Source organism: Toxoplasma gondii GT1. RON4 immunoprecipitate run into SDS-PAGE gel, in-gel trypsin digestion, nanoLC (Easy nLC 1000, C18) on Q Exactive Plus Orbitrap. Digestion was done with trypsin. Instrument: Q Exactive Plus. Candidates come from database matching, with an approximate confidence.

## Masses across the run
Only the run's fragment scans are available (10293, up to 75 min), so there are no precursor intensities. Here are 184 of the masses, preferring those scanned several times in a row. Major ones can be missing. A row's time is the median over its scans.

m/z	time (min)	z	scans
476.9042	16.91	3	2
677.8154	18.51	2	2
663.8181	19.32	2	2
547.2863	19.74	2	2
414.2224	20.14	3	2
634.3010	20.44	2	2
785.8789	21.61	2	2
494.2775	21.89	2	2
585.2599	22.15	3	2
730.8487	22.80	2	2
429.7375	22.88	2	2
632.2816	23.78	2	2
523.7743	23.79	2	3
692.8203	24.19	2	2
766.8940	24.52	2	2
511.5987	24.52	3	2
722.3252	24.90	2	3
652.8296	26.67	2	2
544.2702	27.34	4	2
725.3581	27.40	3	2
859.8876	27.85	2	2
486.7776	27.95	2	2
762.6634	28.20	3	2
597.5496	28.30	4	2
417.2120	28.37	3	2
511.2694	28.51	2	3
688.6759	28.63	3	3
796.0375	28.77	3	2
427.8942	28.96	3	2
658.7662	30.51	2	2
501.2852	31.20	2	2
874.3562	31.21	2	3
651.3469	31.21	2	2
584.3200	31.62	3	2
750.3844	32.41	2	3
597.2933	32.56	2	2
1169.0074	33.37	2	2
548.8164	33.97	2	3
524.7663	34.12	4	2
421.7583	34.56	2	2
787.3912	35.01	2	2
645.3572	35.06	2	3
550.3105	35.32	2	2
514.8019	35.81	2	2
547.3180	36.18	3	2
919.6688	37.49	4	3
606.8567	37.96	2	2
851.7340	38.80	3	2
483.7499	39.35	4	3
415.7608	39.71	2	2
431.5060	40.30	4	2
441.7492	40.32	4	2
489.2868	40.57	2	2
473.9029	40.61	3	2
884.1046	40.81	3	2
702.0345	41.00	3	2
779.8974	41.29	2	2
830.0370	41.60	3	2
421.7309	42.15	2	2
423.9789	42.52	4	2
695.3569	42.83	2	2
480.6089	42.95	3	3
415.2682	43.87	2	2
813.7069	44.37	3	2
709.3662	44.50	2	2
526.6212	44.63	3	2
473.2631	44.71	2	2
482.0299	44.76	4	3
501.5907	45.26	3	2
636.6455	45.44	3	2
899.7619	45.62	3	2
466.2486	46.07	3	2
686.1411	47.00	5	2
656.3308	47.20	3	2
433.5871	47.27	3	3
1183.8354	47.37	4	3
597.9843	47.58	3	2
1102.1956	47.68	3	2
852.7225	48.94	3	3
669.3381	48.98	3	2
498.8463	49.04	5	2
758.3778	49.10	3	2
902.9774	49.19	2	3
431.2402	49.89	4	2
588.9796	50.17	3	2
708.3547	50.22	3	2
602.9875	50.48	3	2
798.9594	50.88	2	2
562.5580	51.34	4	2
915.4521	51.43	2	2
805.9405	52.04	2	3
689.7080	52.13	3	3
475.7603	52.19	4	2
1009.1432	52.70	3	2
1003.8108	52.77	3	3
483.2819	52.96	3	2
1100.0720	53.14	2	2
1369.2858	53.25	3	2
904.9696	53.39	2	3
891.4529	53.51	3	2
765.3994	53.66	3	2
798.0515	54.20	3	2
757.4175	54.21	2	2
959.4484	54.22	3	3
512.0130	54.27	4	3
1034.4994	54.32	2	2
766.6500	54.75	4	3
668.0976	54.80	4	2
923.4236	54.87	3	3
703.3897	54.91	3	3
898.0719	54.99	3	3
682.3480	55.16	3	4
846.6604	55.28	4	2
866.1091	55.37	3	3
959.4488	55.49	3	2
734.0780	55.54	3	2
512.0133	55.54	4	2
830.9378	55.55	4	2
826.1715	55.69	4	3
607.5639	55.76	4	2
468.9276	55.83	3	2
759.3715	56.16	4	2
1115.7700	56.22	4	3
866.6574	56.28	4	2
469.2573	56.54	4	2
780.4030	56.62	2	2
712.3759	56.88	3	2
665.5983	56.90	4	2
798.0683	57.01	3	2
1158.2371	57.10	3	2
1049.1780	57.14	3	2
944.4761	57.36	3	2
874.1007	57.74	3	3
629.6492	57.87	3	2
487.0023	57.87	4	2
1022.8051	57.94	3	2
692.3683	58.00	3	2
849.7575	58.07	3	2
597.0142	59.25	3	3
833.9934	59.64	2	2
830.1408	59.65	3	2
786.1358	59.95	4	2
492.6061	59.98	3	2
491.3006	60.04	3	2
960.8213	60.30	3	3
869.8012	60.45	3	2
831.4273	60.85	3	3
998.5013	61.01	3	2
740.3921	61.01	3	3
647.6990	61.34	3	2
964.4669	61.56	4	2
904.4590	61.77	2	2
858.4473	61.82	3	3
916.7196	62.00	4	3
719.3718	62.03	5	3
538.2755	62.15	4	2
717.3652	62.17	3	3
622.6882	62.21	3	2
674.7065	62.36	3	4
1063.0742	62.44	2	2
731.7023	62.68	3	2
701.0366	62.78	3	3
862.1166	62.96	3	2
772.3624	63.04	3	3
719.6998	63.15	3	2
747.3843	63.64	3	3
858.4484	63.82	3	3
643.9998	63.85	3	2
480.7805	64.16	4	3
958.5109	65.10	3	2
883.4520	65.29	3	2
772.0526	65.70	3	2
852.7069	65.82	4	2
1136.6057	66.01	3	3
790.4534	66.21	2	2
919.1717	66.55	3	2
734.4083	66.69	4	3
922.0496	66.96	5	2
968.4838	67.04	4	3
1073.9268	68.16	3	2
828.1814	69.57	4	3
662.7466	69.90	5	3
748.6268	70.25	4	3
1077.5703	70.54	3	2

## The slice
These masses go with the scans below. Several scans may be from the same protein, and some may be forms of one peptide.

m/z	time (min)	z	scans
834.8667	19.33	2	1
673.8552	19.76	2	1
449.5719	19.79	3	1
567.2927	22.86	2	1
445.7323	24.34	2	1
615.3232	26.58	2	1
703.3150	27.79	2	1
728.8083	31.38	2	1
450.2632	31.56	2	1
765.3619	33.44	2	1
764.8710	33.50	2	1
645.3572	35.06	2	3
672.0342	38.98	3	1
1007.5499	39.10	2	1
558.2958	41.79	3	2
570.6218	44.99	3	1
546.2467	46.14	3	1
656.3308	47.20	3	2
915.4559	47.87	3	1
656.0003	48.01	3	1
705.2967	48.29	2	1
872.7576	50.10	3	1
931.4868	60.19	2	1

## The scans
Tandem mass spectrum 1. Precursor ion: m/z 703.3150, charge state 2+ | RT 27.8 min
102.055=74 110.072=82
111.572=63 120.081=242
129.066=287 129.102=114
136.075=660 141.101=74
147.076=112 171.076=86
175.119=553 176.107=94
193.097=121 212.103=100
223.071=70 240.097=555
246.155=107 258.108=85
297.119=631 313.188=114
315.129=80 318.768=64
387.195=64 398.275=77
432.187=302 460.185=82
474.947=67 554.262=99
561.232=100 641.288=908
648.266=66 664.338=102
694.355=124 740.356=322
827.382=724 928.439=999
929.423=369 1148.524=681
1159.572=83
Peak annotations: 175.119 is y1 +R; 554.262 is y4 +TYD; 641.288 is y5 +S; 740.356 is y6 +V; 827.382 is y7 +S; 928.439 is y8 +T; 1148.524 is y10 +GY; 258.108 is b2 +EQ; 315.129 is b3 +G; 240.097 is b2-H2O; 297.119 is b3-H2O; 460.185 is b4-H2O; 561.232 is b5-H2O; 648.266 is b6-H2O; 102.055 is a1; 136.075 is imm Y
Best candidate: EQGYTSVSTYDR
Reliability: 99%
Other contenders: nothing close
From: Cyclin2 related protein (TGGT1_267580, S7UGP7)

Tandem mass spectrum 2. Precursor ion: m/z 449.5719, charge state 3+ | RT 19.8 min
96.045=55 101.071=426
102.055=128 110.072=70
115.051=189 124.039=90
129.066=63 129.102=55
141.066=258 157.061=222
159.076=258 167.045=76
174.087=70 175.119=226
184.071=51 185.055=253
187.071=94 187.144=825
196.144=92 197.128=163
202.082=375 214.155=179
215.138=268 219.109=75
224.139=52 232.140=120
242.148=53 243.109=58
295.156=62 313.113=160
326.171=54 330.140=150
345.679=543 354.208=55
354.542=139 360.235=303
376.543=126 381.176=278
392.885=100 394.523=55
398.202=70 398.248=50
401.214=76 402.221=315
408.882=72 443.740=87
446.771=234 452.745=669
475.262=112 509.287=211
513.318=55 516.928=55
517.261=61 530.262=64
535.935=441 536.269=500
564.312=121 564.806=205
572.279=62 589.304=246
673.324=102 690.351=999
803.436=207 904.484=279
Peak annotations: 175.119 is y1 +R; 232.140 is y2 +G; 360.235 is y3 +K; 475.262 is y4 +D; 589.304 is y5 +N; 295.156 is y5++; 690.351 is y6 +T; 345.679 is y6++; 803.436 is y7 +I; 402.221 is y7++; 904.484 is y8 +T; 452.745 is y8++; 509.287 is y9++ +I; 202.082 is b2 +SN; 330.140 is b3 +Q; 572.279 is y5-NH3; 673.324 is y6-NH3; 443.740 is y8-H2O++; 564.312 is y10-H2O++; 564.806 is y10-NH3++; 184.071 is b2-H2O; 185.055 is b2-NH3; 313.113 is b3-NH3; 174.087 is a2; 187.144 is int. IT-CO; 197.128 is int. IT-H2O; 214.155 is int. QI-CO; 215.138 is int. IT; 242.148 is int. QI; 243.109 is int. NQ; 101.071 is imm Q
Best candidate: SNQITITNDKGR
Reliability: 99%
Other contenders: nothing close
From: Heat shock protein HSP70 (TGGT1_273760, A0A125YP12)

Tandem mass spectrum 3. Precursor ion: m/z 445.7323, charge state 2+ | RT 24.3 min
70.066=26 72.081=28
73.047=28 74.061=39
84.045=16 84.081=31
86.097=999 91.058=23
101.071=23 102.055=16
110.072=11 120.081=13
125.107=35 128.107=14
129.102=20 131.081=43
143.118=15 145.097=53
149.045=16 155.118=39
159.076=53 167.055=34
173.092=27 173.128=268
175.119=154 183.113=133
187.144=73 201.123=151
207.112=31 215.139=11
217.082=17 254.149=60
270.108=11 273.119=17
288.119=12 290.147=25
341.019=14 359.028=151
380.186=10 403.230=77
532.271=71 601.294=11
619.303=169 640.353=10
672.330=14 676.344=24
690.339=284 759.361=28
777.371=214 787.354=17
Peak annotations: 175.119 is y1 +R; 290.147 is y2 +D; 403.230 is y3 +I; 532.271 is y4 +E; 619.303 is y5 +S; 690.339 is y6 +A; 777.371 is y7 +S; 201.123 is b2 +LS; 273.119 is y2-NH3; 601.294 is y5-H2O; 672.330 is y6-H2O; 759.361 is y7-H2O; 380.186 is y7-H2O++; 183.113 is b2-H2O; 254.149 is b3-H2O; 173.128 is a2; 131.081 is int. SA-CO; 159.076 is int. SA; 217.082 is int. SE; 270.108 is int. ASE-H2O; 288.119 is int. ASE; 84.045 is imm E-H2O; 86.097 is imm L/I; 102.055 is imm E
Best candidate: LSASEIDR
Reliability: 99%
Other contenders: nothing close
From: Heat shock protein HSP70 (TGGT1_273760, A0A125YP12)

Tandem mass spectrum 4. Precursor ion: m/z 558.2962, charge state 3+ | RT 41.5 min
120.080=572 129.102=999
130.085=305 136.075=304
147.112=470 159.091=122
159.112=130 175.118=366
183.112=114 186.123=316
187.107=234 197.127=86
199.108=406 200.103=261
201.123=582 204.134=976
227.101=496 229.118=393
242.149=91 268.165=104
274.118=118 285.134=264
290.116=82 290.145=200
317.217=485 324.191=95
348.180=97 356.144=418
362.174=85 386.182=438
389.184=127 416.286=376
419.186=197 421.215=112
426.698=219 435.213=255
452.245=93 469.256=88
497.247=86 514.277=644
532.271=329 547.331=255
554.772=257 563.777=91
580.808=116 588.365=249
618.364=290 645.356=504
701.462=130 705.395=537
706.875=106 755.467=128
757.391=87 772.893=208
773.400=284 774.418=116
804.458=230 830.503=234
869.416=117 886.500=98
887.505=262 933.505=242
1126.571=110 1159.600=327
Peak annotations: 147.112 is y1 +K; 204.134 is y2 +G; 317.217 is y3 +L; 159.112 is y3++; 416.286 is y4 +V; 547.331 is y5 +M; 618.364 is y6 +A; 705.395 is y7 +S; 804.458 is y8 +V; 933.505 is y9 +E; 1159.600 is y11 +PE; 772.893 is y14++ +TFH; 514.277 is b4; 869.416 is b7 +PEE; 435.213 is b7++; 563.777 is b10++ +VSA; 129.102 is y1-H2O; 130.085 is y1-NH3; 186.123 is y2-H2O; 187.107 is y2-NH3; 497.247 is b4-NH3; 362.174 is b6-NH3++; 426.698 is b7-NH3++; 554.772 is b10-H2O++; 199.108 is int. PE-CO; 227.101 is int. PE; 285.134 is int. FH; 290.116 is int. SAM; 356.144 is int. PEE; 386.182 is int. TFH; 389.184 is int. VSAM; 120.080 is imm F; 773.400 is y14++ isotope
Best candidate: KTFHPEEVSAMVLGK
Reliability: 99%
Other contenders: nothing close
From: Heat shock protein HSP70 (TGGT1_273760, A0A125YP12)
Likely also present: EVLQLIEDR [z=2] - 175.118 is y1; 229.118 is b2; 290.145 is y2; 419.186 is y3; 532.271 is y4; 645.356 is y5; 886.500 is y7

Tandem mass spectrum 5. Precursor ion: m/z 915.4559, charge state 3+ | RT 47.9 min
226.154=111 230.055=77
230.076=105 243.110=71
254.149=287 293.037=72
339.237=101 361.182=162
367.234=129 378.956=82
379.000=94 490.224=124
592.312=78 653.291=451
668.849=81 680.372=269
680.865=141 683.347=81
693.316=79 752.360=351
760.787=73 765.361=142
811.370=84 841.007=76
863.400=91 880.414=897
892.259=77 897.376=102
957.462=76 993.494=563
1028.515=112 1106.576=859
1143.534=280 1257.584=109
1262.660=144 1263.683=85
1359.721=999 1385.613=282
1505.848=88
Peak annotations: 361.182 is y3 +GER; 490.224 is y4 +E; 653.291 is y5 +Y; 752.360 is y6 +V; 880.414 is y7 +Q; 993.494 is y8 +I; 1106.576 is y9 +L; 1262.660 is y11 +GV; 1359.721 is y12 +P; 680.372 is y12++; 592.312 is b5; 957.462 is b8 +TTY; 1028.515 is b9 +A; 1143.534 is b10 +D; 1257.584 is b11 +N; 1385.613 is b12 +Q; 693.316 is b12++; 863.400 is y7-NH3; 811.370 is b15-NH3++; 230.076 is int. DN; 243.110 is int. NQ; 254.149 is int. PGV; 367.234 is int. PGVL
Best candidate: KSQTFTTYADNQPGVLIQVYEGER
Reliability: 99%
Other contenders: nothing close
From: Heat shock protein HSP70 (TGGT1_273760, A0A125YP12)

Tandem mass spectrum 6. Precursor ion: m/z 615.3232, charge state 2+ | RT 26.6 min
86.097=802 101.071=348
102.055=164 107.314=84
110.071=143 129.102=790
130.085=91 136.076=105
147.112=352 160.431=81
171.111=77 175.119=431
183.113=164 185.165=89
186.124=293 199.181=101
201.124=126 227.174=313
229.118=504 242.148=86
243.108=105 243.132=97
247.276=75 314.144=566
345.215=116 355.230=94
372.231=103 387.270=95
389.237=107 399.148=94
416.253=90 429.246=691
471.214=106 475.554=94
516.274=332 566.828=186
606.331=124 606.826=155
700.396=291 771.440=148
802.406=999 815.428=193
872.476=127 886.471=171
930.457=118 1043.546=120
Peak annotations: 147.112 is y1 +K; 429.246 is y4 +PGQ; 516.274 is y5 +S; 700.396 is y7 +AI; 771.440 is y8 +A; 872.476 is y9 +T; 229.118 is b2 +LD; 129.102 is y1-H2O; 130.085 is y1-NH3; 201.124 is a2; 86.097 is imm L/I; 101.071 is imm Q; 102.055 is imm E
Best candidate: LDETAAISPGQK
Reliability: 99%
Other contenders: nothing close
From: Uncharacterized protein (TGGT1_239680, S7W6G6)

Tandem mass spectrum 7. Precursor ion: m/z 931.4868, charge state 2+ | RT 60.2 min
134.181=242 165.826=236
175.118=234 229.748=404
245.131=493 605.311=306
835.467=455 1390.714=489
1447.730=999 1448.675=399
Peak annotations: 175.118 is y1 +R; 835.467 is y7; 1390.714 is y12; 1447.730 is y13 +G; 245.131 is b2 +ML
Best candidate: MLVAGPC[Carbamidomethyl]NALSALLFER
Reliability: 90%
Other contenders: nothing close
From: Carrier superfamily protein (TGGT1_208560, A0A125YPP8)

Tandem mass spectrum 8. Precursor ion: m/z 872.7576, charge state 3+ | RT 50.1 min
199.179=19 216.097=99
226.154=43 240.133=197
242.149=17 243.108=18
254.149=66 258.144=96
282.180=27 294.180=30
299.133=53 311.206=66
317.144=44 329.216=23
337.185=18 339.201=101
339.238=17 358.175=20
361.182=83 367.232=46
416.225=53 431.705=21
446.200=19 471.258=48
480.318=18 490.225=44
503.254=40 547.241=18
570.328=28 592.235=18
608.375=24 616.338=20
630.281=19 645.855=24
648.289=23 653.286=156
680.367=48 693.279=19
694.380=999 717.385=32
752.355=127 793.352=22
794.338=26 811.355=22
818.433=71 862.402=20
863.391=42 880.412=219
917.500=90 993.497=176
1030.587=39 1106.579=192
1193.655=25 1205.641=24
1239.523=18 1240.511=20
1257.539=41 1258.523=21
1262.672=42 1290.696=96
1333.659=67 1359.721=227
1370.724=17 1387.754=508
Relative to scan 5, this peptide measures about 128.09 Da lighter. The peaks in common include that scan's y5, y6, y7, y8, y9, y11, y12 and y12++. Moved by the same mass: scan 5's b12 to 1257.539 (b11 here).
Peak annotations: 361.182 is y3 +GER; 490.225 is y4 +E; 653.286 is y5 +Y; 752.355 is y6 +V; 880.412 is y7 +Q; 993.497 is y8 +I; 1106.579 is y9 +L; 1205.641 is y10 +V; 1262.672 is y11 +G; 1359.721 is y12 +P; 680.367 is y12++; 216.097 is b2 +SQ; 317.144 is b3 +T; 1257.539 is b11; 862.402 is y7-H2O; 863.391 is y7-NH3; 431.705 is y7-H2O++; 299.133 is b3-H2O; 446.200 is b4-H2O; 811.355 is b7-H2O; 1239.523 is b11-H2O; 1240.511 is b11-NH3; 254.149 is int. PGV; 367.232 is int. PGVL; 480.318 is int. PGVLI; 608.375 is int. PGVLIQ
Best candidate: SQTFTTYADNQPGVLIQVYEGER
Reliability: 99%
Other contenders: nothing close
From: Heat shock protein HSP70 (TGGT1_273760, A0A125YP12)
Likely also present: GLSVPPYIVTTLSPGSR [z=2] - 258.144 is b3; 416.225 is y4; 503.254 is y5; 616.338 is y6; 717.385 is y7; 818.433 is y8; 917.500 is y9; 1030.587 is y10; 1193.655 is y11; 1290.696 is y12; 1387.754 is y13

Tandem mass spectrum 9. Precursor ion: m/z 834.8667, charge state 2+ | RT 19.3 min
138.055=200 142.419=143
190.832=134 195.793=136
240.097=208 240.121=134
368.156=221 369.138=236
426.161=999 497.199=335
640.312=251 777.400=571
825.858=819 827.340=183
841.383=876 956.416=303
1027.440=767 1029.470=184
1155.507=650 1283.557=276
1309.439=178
Peak annotations: 640.312 is y6; 841.383 is y9 +GGS; 956.416 is y10 +D; 1027.440 is y11 +A; 1155.507 is y12 +Q; 1283.557 is y14 +GA; 240.097 is b2-H2O; 368.156 is b4-H2O; 369.138 is b4-NH3; 426.161 is b5-NH3; 497.199 is b6-NH3; 825.858 is precursor-H2O++
Best candidate: QEGAGAQADGGSSYASGR
Reliability: 90%
Other contenders: nothing close
From: Cyclin2 related protein (TGGT1_267580, S7UGP7)

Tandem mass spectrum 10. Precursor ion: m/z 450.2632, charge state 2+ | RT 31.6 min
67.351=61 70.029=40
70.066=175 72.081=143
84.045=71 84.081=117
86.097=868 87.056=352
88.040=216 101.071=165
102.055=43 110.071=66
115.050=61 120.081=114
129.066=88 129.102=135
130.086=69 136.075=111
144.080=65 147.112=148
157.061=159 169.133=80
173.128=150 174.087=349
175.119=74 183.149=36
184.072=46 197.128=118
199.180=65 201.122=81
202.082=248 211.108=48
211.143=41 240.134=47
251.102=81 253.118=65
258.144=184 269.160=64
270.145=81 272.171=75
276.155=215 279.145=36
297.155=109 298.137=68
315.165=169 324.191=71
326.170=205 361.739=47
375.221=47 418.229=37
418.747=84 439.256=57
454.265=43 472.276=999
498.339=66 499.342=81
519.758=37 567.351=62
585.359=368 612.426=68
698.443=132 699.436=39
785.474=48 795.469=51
Peak annotations: 147.112 is y1 +K; 276.155 is y2 +E; 375.221 is y3 +V; 472.276 is y4 +P; 585.359 is y5 +L; 698.443 is y6 +L; 785.474 is y7 +S; 202.082 is b2 +NS; 315.165 is b3 +L; 129.102 is y1-H2O; 130.086 is y1-NH3; 258.144 is y2-H2O; 454.265 is y4-H2O; 567.351 is y5-H2O; 184.072 is b2-H2O; 297.155 is b3-H2O; 298.137 is b3-NH3; 87.056 is a1; 174.087 is a2; 169.133 is int. PV-CO; 173.128 is int. SL-CO; 183.149 is int. LP-CO; 197.128 is int. PV; 201.122 is int. SL; 211.143 is int. LP; 326.170 is int. PVE; 439.256 is int. LPVE; 70.066 is imm P; 72.081 is imm V; 84.045 is imm E-H2O; 84.081 is imm K-NH3; 86.097 is imm L/I; 102.055 is imm E
Best candidate: NSLLPVEK
Reliability: 99%
Other contenders: nothing close
From: Heat shock protein HSP70 (TGGT1_273760, A0A125YP12)

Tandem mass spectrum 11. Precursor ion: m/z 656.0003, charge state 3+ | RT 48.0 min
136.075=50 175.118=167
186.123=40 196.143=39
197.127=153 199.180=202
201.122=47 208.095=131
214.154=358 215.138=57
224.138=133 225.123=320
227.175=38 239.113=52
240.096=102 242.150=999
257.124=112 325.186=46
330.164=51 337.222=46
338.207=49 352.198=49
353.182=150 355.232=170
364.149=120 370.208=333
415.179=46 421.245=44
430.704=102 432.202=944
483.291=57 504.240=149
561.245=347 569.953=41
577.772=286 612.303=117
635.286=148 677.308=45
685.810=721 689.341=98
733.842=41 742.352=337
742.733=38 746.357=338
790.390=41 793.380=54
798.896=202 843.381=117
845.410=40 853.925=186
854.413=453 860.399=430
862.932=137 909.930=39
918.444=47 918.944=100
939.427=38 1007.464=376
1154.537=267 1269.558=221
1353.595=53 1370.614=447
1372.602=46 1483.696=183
Peak annotations: 175.118 is y1 +R; 432.202 is y3 +PC[Carbamidomethyl]; 561.245 is y4 +E; 689.341 is y5 +K; 746.357 is y6 +G; 860.399 is y7 +N; 430.704 is y7++; 1007.464 is y8 +F; 504.240 is y8++; 1154.537 is y9 +F; 577.772 is y9++; 1269.558 is y10 +D; 635.286 is y10++; 1370.614 is y11 +T; 685.810 is y11++; 1483.696 is y12 +I; 742.352 is y12++; 798.896 is y13++ +L; 862.932 is y14++ +Q; 242.150 is b2 +IQ; 370.208 is b3 +Q; 483.291 is b4 +L; 415.179 is y3-NH3; 843.381 is y7-NH3; 1353.595 is y11-NH3; 733.842 is y12-NH3++; 853.925 is y14-H2O++; 854.413 is y14-NH3++; 918.444 is y15-NH3++; 224.138 is b2-H2O; 225.123 is b2-NH3; 352.198 is b3-H2O; 353.182 is b3-NH3; 214.154 is a2; 186.123 is int. GK; 197.127 is int. IT-H2O; 199.180 is int. LI-CO; 215.138 is int. IT; 227.175 is int. LI; 257.124 is int. QQ; 330.164 is int. ITD; 355.232 is int. QLI; 364.149 is int. TDF; 918.944 is y15-NH3++ isotope
Best candidate: IQQLITDFFNGKEPC[Carbamidomethyl]R
Reliability: 99%
Other contenders: nothing close
From: Heat shock protein HSP70 (TGGT1_273760, A0A125YP12)

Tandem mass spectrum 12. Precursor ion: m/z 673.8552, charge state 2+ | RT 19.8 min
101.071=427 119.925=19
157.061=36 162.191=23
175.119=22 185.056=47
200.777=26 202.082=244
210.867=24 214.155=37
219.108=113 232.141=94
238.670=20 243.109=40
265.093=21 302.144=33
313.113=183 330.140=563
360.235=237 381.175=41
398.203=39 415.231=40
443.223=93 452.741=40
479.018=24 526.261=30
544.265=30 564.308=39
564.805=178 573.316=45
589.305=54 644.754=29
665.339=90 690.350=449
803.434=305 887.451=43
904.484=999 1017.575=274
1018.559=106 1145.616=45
The same neutral mass as scan 2, in a different charge state and at about the same time. Recurring here: scan 2's y1, y2, y3, y5, y6, y7, y8 and y8++.
Peak annotations: 175.119 is y1 +R; 232.141 is y2 +G; 360.235 is y3 +K; 589.305 is y5 +ND; 690.350 is y6 +T; 803.434 is y7 +I; 904.484 is y8 +T; 452.741 is y8++; 1017.575 is y9 +I; 1145.616 is y10 +Q; 573.316 is y10++; 202.082 is b2 +SN; 330.140 is b3 +Q; 443.223 is b4 +I; 887.451 is y8-NH3; 564.308 is y10-H2O++; 564.805 is y10-NH3++; 185.056 is b2-NH3; 313.113 is b3-NH3; 526.261 is b5-H2O; 302.144 is a3; 415.231 is a4; 665.339 is precursor-NH3++; 243.109 is int. NQ; 101.071 is imm Q
Best candidate: SNQITITNDKGR
Reliability: 99%
Other contenders: nothing close
From: Heat shock protein HSP70 (TGGT1_273760, A0A125YP12)

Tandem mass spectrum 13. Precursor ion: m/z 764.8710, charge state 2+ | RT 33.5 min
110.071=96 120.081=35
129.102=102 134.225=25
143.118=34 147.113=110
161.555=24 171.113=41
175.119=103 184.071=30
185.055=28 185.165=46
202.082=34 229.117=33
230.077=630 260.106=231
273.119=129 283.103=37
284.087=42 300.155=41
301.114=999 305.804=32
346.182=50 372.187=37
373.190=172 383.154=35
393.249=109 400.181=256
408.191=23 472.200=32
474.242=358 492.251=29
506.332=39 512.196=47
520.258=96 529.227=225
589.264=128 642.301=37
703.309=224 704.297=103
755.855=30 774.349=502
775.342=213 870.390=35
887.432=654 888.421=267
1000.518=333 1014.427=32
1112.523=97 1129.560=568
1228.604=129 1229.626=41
Peak annotations: 175.119 is y1 +R; 346.182 is y3 +GN; 474.242 is y4 +Q; 589.264 is y5 +D; 703.309 is y6 +N; 774.349 is y7 +A; 887.432 is y8 +I; 1000.518 is y9 +I; 1129.560 is y10 +E; 230.077 is b2 +ND; 301.114 is b3 +A; 400.181 is b4 +V; 529.227 is b5 +E; 642.301 is b6 +I; 492.251 is y9-NH3++; 1112.523 is y10-NH3; 283.103 is b3-H2O; 284.087 is b3-NH3; 383.154 is b4-NH3; 512.196 is b5-NH3; 202.082 is a2; 273.119 is a3; 372.187 is a4; 755.855 is precursor-H2O++; 143.118 is int. AV-CO; 171.113 is int. AV; 229.117 is int. VE; 300.155 is int. AVE
Best candidate: NDAVEIIANDQGNR
Reliability: 99%
Other contenders: nothing close
From: Heat shock protein HSP70 (TGGT1_273760, A0A125YP12)

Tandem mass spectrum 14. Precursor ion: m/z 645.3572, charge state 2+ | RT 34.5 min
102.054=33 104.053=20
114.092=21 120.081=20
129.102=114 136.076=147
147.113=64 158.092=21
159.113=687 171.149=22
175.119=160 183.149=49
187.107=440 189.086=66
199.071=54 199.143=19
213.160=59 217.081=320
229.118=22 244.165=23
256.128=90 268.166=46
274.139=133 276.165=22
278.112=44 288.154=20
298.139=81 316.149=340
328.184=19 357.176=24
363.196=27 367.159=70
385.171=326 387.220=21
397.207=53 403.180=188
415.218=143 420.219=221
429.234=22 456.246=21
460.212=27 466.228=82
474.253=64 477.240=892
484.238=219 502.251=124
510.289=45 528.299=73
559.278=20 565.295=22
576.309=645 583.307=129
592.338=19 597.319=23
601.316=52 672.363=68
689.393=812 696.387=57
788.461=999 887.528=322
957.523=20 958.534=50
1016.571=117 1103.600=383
Peak annotations: 175.119 is y1 +R; 276.165 is y2 +T; 363.196 is y3 +S; 420.219 is y4 +G; 477.240 is y5 +G; 576.309 is y6 +V; 689.393 is y7 +L; 788.461 is y8 +V; 887.528 is y9 +V; 1016.571 is y10 +E; 1103.600 is y11 +S; 187.107 is b2 +SV; 274.139 is b3 +S; 403.180 is b4 +E; 502.251 is b5 +V; 601.316 is b6 +V; 158.092 is y1-NH3; 460.212 is y5-NH3; 559.278 is y6-NH3; 672.363 is y7-NH3; 256.128 is b3-H2O; 385.171 is b4-H2O; 484.238 is b5-H2O; 583.307 is b6-H2O; 696.387 is b7-H2O; 159.113 is a2; 474.253 is a5; 171.149 is int. VV-CO; 189.086 is int. ST; 199.071 is int. SE-H2O; 199.143 is int. VV; 213.160 is int. VL; 217.081 is int. SE; 229.118 is int. EV; 298.139 is int. VSE-H2O; 316.149 is int. VSE; 328.184 is int. EVV; 415.218 is int. VSEV; 102.054 is imm E
Best candidate: SVSEVVLVGGSTR
Reliability: 99%
Other contenders: nothing close
From: Heat shock protein HSP70 (TGGT1_273760, A0A125YP12)

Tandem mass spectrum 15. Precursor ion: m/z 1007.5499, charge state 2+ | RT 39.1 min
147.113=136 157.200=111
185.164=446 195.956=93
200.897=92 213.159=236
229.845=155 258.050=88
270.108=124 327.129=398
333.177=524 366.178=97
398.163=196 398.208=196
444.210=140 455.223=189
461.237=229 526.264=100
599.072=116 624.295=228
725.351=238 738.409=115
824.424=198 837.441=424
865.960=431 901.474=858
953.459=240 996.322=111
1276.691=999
Peak annotations: 147.113 is y1 +K; 333.177 is y3 +GE; 461.237 is y4 +Q; 624.295 is y5 +Y; 725.351 is y6 +T; 824.424 is y7 +V; 953.459 is y8 +E; 1276.691 is y11 +PLI; 837.441 is y15++; 865.960 is y16++ +G; 901.474 is y17++ +A; 213.159 is b2 +VI; 738.409 is b8; 444.210 is y4-NH3; 185.164 is a2; 270.108 is int. PGD; 327.129 is int. GPGD
Best candidate: VIAGPGDKPLIEVTYQGEK
Reliability: 99%
Other contenders: nothing close
From: Heat shock protein HSP70 (TGGT1_273760, A0A125YP12)

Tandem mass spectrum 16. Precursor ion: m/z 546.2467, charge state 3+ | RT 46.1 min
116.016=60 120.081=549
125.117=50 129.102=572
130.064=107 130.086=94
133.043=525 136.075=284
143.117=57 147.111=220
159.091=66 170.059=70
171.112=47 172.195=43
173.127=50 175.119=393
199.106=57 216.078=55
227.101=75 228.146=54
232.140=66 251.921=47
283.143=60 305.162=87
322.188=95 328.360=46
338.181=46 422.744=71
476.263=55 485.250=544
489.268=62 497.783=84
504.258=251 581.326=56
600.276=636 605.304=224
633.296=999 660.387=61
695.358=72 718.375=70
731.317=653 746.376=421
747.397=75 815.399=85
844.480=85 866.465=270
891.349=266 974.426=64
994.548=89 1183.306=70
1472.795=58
Peak annotations: 175.119 is y1 +R; 322.188 is y2 +F; 485.250 is y3 +Y; 600.276 is y4 +D; 731.317 is y5 +M; 891.349 is y6 +C[Carbamidomethyl]; 228.146 is b2 +AR; 504.258 is b4 +FE; 633.296 is b5 +E; 746.376 is b6 +L; 305.162 is y2-NH3; 476.263 is a4; 605.304 is a5; 120.081 is imm F; 133.043 is imm C(cam); 136.075 is imm Y
Best candidate: ARFEELC[Carbamidomethyl]MDYFR
Reliability: 99%
Other contenders: nothing close
From: Heat shock protein HSP70 (TGGT1_273760, A0A125YP12)

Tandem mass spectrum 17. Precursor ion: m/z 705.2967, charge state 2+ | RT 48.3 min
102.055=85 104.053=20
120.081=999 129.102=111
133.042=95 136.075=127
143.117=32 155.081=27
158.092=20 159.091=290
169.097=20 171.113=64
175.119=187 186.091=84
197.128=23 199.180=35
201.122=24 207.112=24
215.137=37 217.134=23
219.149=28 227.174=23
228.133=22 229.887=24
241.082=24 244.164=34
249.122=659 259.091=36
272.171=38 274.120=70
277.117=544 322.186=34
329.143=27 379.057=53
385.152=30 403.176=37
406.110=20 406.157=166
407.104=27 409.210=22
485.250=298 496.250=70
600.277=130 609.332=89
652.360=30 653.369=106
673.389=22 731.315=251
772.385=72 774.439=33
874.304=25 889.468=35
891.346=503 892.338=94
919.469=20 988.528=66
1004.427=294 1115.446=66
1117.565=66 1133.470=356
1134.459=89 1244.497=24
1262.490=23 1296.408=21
Relative to scan 16, the neutral mass is about 227.14 Da lighter. The peaks in common include scan 16's y1, y2, y3, y4, y5 and y6. Moved by the same mass: that scan's b4 to 277.117 (b2 here), b5 to 406.157 (b3 here).
Peak annotations: 175.119 is y1 +R; 322.186 is y2 +F; 485.250 is y3 +Y; 600.277 is y4 +D; 731.315 is y5 +M; 891.346 is y6 +C[Carbamidomethyl]; 1004.427 is y7 +L; 1133.470 is y8 +E; 277.117 is b2 +FE; 406.157 is b3 +E; 158.092 is y1-NH3; 1244.497 is y9-H2O; 249.122 is a2; 241.082 is int. EE-H2O; 259.091 is int. EE; 274.120 is int. LC[Carbamidomethyl]; 407.104 is int. C[Carbamidomethyl]MD; 102.055 is imm E; 104.053 is imm M; 120.081 is imm F; 133.042 is imm C(cam); 136.075 is imm Y
Best candidate: FEELC[Carbamidomethyl]MDYFR
Reliability: 99%
Other contenders: nothing close
From: Heat shock protein HSP70 (TGGT1_273760, A0A125YP12)

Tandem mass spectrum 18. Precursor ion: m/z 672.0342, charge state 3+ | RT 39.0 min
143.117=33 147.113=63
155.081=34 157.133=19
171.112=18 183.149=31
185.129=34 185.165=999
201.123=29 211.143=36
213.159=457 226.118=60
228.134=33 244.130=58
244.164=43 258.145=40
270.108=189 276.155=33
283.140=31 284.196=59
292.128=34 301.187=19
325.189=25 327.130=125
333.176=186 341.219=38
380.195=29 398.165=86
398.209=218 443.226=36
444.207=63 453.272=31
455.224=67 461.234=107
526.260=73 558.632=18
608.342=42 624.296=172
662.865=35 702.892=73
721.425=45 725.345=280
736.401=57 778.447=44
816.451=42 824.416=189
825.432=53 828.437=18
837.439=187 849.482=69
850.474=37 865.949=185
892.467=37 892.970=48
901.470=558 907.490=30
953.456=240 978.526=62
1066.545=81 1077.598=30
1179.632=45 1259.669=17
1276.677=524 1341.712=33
Same neutral mass as scan 15, in a different charge state and at about the same time. Recurring here: scan 15's y5, y6, y7, y8, y11, y15++, y16++ and y17++.
Peak annotations: 147.113 is y1 +K; 276.155 is y2 +E; 333.176 is y3 +G; 461.234 is y4 +Q; 624.296 is y5 +Y; 725.345 is y6 +T; 824.416 is y7 +V; 953.456 is y8 +E; 1066.545 is y9 +I; 1179.632 is y10 +L; 1276.677 is y11 +P; 702.892 is y12++ +K; 837.439 is y15++ +PGD; 865.949 is y16++ +G; 901.470 is y17++ +A; 213.159 is b2 +VI; 284.196 is b3 +A; 341.219 is b4 +G; 258.145 is y2-H2O; 443.226 is y4-H2O; 444.207 is y4-NH3; 828.437 is y15-H2O++; 892.467 is y17-H2O++; 185.165 is a2; 155.081 is int. GP; 157.133 is int. IA-CO; 183.149 is int. PL-CO; 185.129 is int. IA; 201.123 is int. VT; 211.143 is int. PL; 226.118 is int. AGP; 244.130 is int. DK; 270.108 is int. PGD; 283.140 is int. AGPG; 292.128 is int. YQ; 327.130 is int. GPGD; 453.272 is int. PLIE; 608.342 is int. PGDKPL; 892.970 is y17-H2O++ isotope
Best candidate: VIAGPGDKPLIEVTYQGEK
Reliability: 99%
Other contenders: nothing close
From: Heat shock protein HSP70 (TGGT1_273760, A0A125YP12)

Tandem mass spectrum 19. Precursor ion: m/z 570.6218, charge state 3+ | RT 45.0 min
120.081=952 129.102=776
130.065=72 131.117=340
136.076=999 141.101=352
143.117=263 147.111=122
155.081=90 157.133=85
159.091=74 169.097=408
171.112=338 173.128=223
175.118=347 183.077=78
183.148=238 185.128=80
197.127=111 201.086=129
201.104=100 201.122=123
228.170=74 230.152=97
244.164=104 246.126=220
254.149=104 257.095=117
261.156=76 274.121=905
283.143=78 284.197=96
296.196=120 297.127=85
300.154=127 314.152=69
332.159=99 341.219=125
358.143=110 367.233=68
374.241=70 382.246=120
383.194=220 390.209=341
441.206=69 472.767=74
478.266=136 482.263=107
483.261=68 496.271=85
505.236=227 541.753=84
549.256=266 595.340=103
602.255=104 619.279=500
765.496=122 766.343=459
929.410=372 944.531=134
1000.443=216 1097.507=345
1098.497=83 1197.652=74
Peak annotations: 175.118 is y1 +R; 390.209 is y3 +SQ; 505.236 is y4 +D; 619.279 is y5 +N; 766.343 is y6 +F; 929.410 is y7 +Y; 1000.443 is y8 +A; 1097.507 is y9 +P; 549.256 is y9++; 201.086 is b2 +EA; 300.154 is b3 +V; 602.255 is y5-NH3; 183.077 is b2-H2O; 496.271 is b5-H2O; 595.340 is b6-H2O; 141.101 is int. PA-CO; 143.117 is int. AV-CO; 169.097 is int. PA; 171.112 is int. AV; 173.128 is int. TV-CO; 197.127 is int. VP; 201.122 is int. TV; 284.197 is int. AVI; 332.159 is int. PAY; 120.081 is imm F; 136.076 is imm Y
Best candidate: EAVITVPAYFNDSQR
Reliability: 99%
Other contenders: nothing close
From: Heat shock protein HSP70 (TGGT1_273760, A0A125YP12)

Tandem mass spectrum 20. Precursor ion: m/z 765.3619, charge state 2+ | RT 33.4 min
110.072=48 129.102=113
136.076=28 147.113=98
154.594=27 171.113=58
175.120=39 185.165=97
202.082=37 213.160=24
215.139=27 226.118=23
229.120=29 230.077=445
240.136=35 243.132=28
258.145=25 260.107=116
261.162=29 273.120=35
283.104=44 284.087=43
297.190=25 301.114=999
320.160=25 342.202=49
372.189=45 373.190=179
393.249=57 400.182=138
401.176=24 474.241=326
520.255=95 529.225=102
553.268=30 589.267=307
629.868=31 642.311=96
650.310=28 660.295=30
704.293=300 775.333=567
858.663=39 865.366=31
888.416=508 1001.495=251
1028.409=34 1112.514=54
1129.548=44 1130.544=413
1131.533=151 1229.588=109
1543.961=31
Compared with scan 13, this peptide measures about 0.98 Da heavier. Shared peaks include that scan's b2, b3, b4, b5, b6, y1, y4 and y5. Moved by the same mass: scan 13's y6 to 704.293, y7 to 775.333, y8 to 888.416, y9 to 1001.495, y10 to 1130.544.
Peak annotations: 175.120 is y1 +R; 474.241 is y4 +QGN; 589.267 is y5 +D; 704.293 is y6 +N[Deamidated]; 775.333 is y7 +A; 888.416 is y8 +I; 1001.495 is y9 +I; 1130.544 is y10 +E; 230.077 is b2 +ND; 301.114 is b3 +A; 400.182 is b4 +V; 529.225 is b5 +E; 642.311 is b6 +I; 283.104 is b3-H2O; 284.087 is b3-NH3; 202.082 is a2; 273.120 is a3; 372.189 is a4; 171.113 is int. AV; 215.139 is int. EI-CO; 229.120 is int. VE; 243.132 is int. EI; 342.202 is int. VEI
Best candidate: NDAVEIIAN[Deamidated]DQGNR
Reliability: 99%
Other contenders: nothing close
From: Heat shock protein HSP70 (TGGT1_273760, A0A125YP12)

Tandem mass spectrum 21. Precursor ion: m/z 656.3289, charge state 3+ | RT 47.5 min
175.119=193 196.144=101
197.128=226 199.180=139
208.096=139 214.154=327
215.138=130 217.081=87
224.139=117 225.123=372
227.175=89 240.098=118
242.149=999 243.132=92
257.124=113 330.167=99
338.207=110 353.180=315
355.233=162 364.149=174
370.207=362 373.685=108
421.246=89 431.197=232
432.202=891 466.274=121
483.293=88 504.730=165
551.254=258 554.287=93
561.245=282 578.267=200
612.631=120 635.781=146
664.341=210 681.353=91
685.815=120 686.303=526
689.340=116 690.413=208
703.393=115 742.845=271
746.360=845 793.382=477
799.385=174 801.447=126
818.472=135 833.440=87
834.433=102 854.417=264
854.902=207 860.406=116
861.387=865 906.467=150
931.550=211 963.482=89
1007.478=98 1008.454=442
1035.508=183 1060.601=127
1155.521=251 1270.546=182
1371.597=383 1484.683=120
Compared with scan 11, this peptide measures about 0.99 Da heavier. The peaks in common include that scan's b2, b3, b4, y1, y3, y4, y5 and y6. Shifted by that mass, divided by the ion's charge: scan 11's y7 to 861.387, y7++ to 431.197, y8 to 1008.454, y8++ to 504.730, y9 to 1155.521.
Peak annotations: 175.119 is y1 +R; 432.202 is y3 +PC[Carbamidomethyl]; 561.245 is y4 +E; 689.340 is y5 +K; 746.360 is y6 +G; 373.685 is y6++; 861.387 is y7 +N[Deamidated]; 431.197 is y7++; 1008.454 is y8 +F; 504.730 is y8++; 1155.521 is y9 +F; 578.267 is y9++; 1270.546 is y10 +D; 635.781 is y10++; 1371.597 is y11 +T; 686.303 is y11++; 1484.683 is y12 +I; 742.845 is y12++; 799.385 is y13++ +L; 242.149 is b2 +IQ; 370.207 is b3 +Q; 483.293 is b4 +L; 854.417 is y14-H2O++; 854.902 is y14-NH3++; 224.139 is b2-H2O; 225.123 is b2-NH3; 353.180 is b3-NH3; 214.154 is a2; 197.128 is int. IT-H2O; 199.180 is int. LI-CO; 215.138 is int. IT; 217.081 is int. TD; 227.175 is int. LI; 257.124 is int. QQ; 330.167 is int. ITD; 355.233 is int. QLI; 364.149 is int. TDF
Best candidate: IQQLITDFFN[Deamidated]GKEPC[Carbamidomethyl]R
Reliability: 99%
Other contenders: nothing close
From: Heat shock protein HSP70 (TGGT1_273760, A0A125YP12)

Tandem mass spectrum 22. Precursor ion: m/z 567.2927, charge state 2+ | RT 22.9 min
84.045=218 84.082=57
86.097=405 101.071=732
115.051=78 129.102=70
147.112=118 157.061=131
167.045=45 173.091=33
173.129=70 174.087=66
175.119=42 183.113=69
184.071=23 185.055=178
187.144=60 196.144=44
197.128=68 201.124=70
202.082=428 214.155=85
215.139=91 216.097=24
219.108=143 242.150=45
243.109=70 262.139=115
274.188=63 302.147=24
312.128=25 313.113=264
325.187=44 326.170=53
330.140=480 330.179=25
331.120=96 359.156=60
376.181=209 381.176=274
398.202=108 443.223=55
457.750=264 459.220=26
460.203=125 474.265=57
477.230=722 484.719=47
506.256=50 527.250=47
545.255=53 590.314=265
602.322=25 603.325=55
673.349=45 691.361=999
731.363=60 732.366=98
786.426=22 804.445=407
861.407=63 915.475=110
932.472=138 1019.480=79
Relative to scan 2, this peptide measures about 213.12 Da lighter. Shared peaks include that scan's b2 and b3. Shifted by that mass: that scan's y3 to 147.112 (y1 here), y4 to 262.139 (y2 here), y5 to 376.181 (y3 here), y6 to 477.230 (y4 here), y7 to 590.314 (y5 here).
Peak annotations: 147.112 is y1 +K; 262.139 is y2 +D; 376.181 is y3 +N; 477.230 is y4 +T; 590.314 is y5 +I; 691.361 is y6 +T; 804.445 is y7 +I; 202.082 is b2 +SN; 330.140 is b3 +Q; 443.223 is b4 +I; 129.102 is y1-H2O; 359.156 is y3-NH3; 459.220 is y4-H2O; 460.203 is y4-NH3; 673.349 is y6-H2O; 915.475 is y8-NH3; 457.750 is y8-H2O++; 184.071 is b2-H2O; 185.055 is b2-NH3; 312.128 is b3-H2O; 313.113 is b3-NH3; 527.250 is b5-NH3; 174.087 is a2; 302.147 is a3; 187.144 is int. IT-CO; 197.128 is int. IT-H2O; 214.155 is int. QI-CO; 215.139 is int. IT; 216.097 is int. TN; 242.150 is int. QI; 243.109 is int. NQ; 84.045 is imm Q-NH3; 84.082 is imm K-NH3; 86.097 is imm L/I; 101.071 is imm Q
Best candidate: SNQITITNDK
Reliability: 99%
Other contenders: nothing close
From: Heat shock protein HSP70 (TGGT1_273760, A0A125YP12)

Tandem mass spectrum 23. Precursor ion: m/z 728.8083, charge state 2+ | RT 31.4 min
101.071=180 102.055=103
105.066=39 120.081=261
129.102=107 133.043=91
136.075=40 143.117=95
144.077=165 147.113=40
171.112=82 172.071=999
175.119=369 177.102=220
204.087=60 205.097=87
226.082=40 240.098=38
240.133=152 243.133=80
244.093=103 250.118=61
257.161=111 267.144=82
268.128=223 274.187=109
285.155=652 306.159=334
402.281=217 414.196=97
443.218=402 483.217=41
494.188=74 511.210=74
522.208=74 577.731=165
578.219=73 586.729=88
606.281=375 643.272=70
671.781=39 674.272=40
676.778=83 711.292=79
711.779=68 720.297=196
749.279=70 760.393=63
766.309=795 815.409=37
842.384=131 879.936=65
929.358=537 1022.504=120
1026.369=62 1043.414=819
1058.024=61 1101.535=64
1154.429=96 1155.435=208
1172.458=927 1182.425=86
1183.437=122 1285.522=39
Peak annotations: 175.119 is y1 +R; 306.159 is y2 +M; 443.218 is y3 +H; 606.281 is y4 +Y; 766.309 is y5 +C[Carbamidomethyl]; 929.358 is y6 +Y; 1043.414 is y7 +N; 522.208 is y7++; 1172.458 is y8 +E; 586.729 is y8++; 1285.522 is y9 +L; 643.272 is y9++; 671.781 is y10++ +G; 172.071 is b2 +NG; 285.155 is b3 +L; 414.196 is b4 +E; 749.279 is y5-NH3; 1154.429 is y8-H2O; 1155.435 is y8-NH3; 577.731 is y8-H2O++; 578.219 is y8-NH3++; 267.144 is b3-H2O; 268.128 is b3-NH3; 511.210 is b5-NH3; 674.272 is b6-NH3; 144.077 is a2; 257.161 is a3; 720.297 is precursor-NH3++; 143.117 is int. GL-CO; 171.112 is int. GL; 226.082 is int. EN-H2O; 243.133 is int. LE; 244.093 is int. EN; 102.055 is imm E; 133.043 is imm C(cam); 136.075 is imm Y
Best candidate: NGLENYC[Carbamidomethyl]YHMR
Reliability: 99%
Other contenders: nothing close
From: Heat shock protein HSP70 (TGGT1_273760, A0A125YP12)

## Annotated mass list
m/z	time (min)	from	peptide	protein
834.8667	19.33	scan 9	QEGAGAQADGGSSYASGR	Cyclin2 related protein (S7UGP7)
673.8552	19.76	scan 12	SNQITITNDKGR	Heat shock protein HSP70 (A0A125YP12)
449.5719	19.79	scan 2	SNQITITNDKGR	Heat shock protein HSP70 (A0A125YP12)
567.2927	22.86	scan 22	SNQITITNDK	Heat shock protein HSP70 (A0A125YP12)
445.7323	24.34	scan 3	LSASEIDR	Heat shock protein HSP70 (A0A125YP12)
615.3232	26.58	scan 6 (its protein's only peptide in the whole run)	LDETAAISPGQK	Uncharacterized protein (S7W6G6) (rests on one peptide)
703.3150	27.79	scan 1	EQGYTSVSTYDR	Cyclin2 related protein (S7UGP7)
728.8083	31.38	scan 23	NGLENYC[Carbamidomethyl]YHMR	Heat shock protein HSP70 (A0A125YP12)
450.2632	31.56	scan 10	NSLLPVEK	Heat shock protein HSP70 (A0A125YP12)
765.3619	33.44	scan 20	NDAVEIIAN[Deamidated]DQGNR	Heat shock protein HSP70 (A0A125YP12)
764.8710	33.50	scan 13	NDAVEIIANDQGNR	Heat shock protein HSP70 (A0A125YP12)
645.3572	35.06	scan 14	SVSEVVLVGGSTR	Heat shock protein HSP70 (A0A125YP12)
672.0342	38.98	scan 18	VIAGPGDKPLIEVTYQGEK	Heat shock protein HSP70 (A0A125YP12)
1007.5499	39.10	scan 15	VIAGPGDKPLIEVTYQGEK	Heat shock protein HSP70 (A0A125YP12)
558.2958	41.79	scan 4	KTFHPEEVSAMVLGK	Heat shock protein HSP70 (A0A125YP12)
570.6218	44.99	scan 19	EAVITVPAYFNDSQR	Heat shock protein HSP70 (A0A125YP12)
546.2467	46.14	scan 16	ARFEELC[Carbamidomethyl]MDYFR	Heat shock protein HSP70 (A0A125YP12)
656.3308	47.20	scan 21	IQQLITDFFN[Deamidated]GKEPC[Carbamidomethyl]R	Heat shock protein HSP70 (A0A125YP12)
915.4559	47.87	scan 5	KSQTFTTYADNQPGVLIQVYEGER	Heat shock protein HSP70 (A0A125YP12)
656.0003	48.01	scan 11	IQQLITDFFNGKEPC[Carbamidomethyl]R	Heat shock protein HSP70 (A0A125YP12)
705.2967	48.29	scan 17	FEELC[Carbamidomethyl]MDYFR	Heat shock protein HSP70 (A0A125YP12)
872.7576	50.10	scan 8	SQTFTTYADNQPGVLIQVYEGER	Heat shock protein HSP70 (A0A125YP12)
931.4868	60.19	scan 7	MLVAGPC[Carbamidomethyl]NALSALLFER	Carrier superfamily protein (A0A125YPP8)

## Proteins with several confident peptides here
- Scans 1 and 9: 2 peptides of Cyclin2 related protein (TGGT1_267580, S7UGP7). These scans cover residues 7-36 of its 912 residues.
- Scans 2, 3, 4, 5, 8, 10, 11, 12, 13, 14, 15, 16, 17, 18, 19, 20, 21, 22 and 23: 15 peptides of Heat shock protein HSP70 (TGGT1_273760, A0A125YP12). These scans cover residues 23-36, 94-127, 142-156, 302-321, 332-344, 348-363, 426-449, 500-519 and 542-552 of its 667 residues.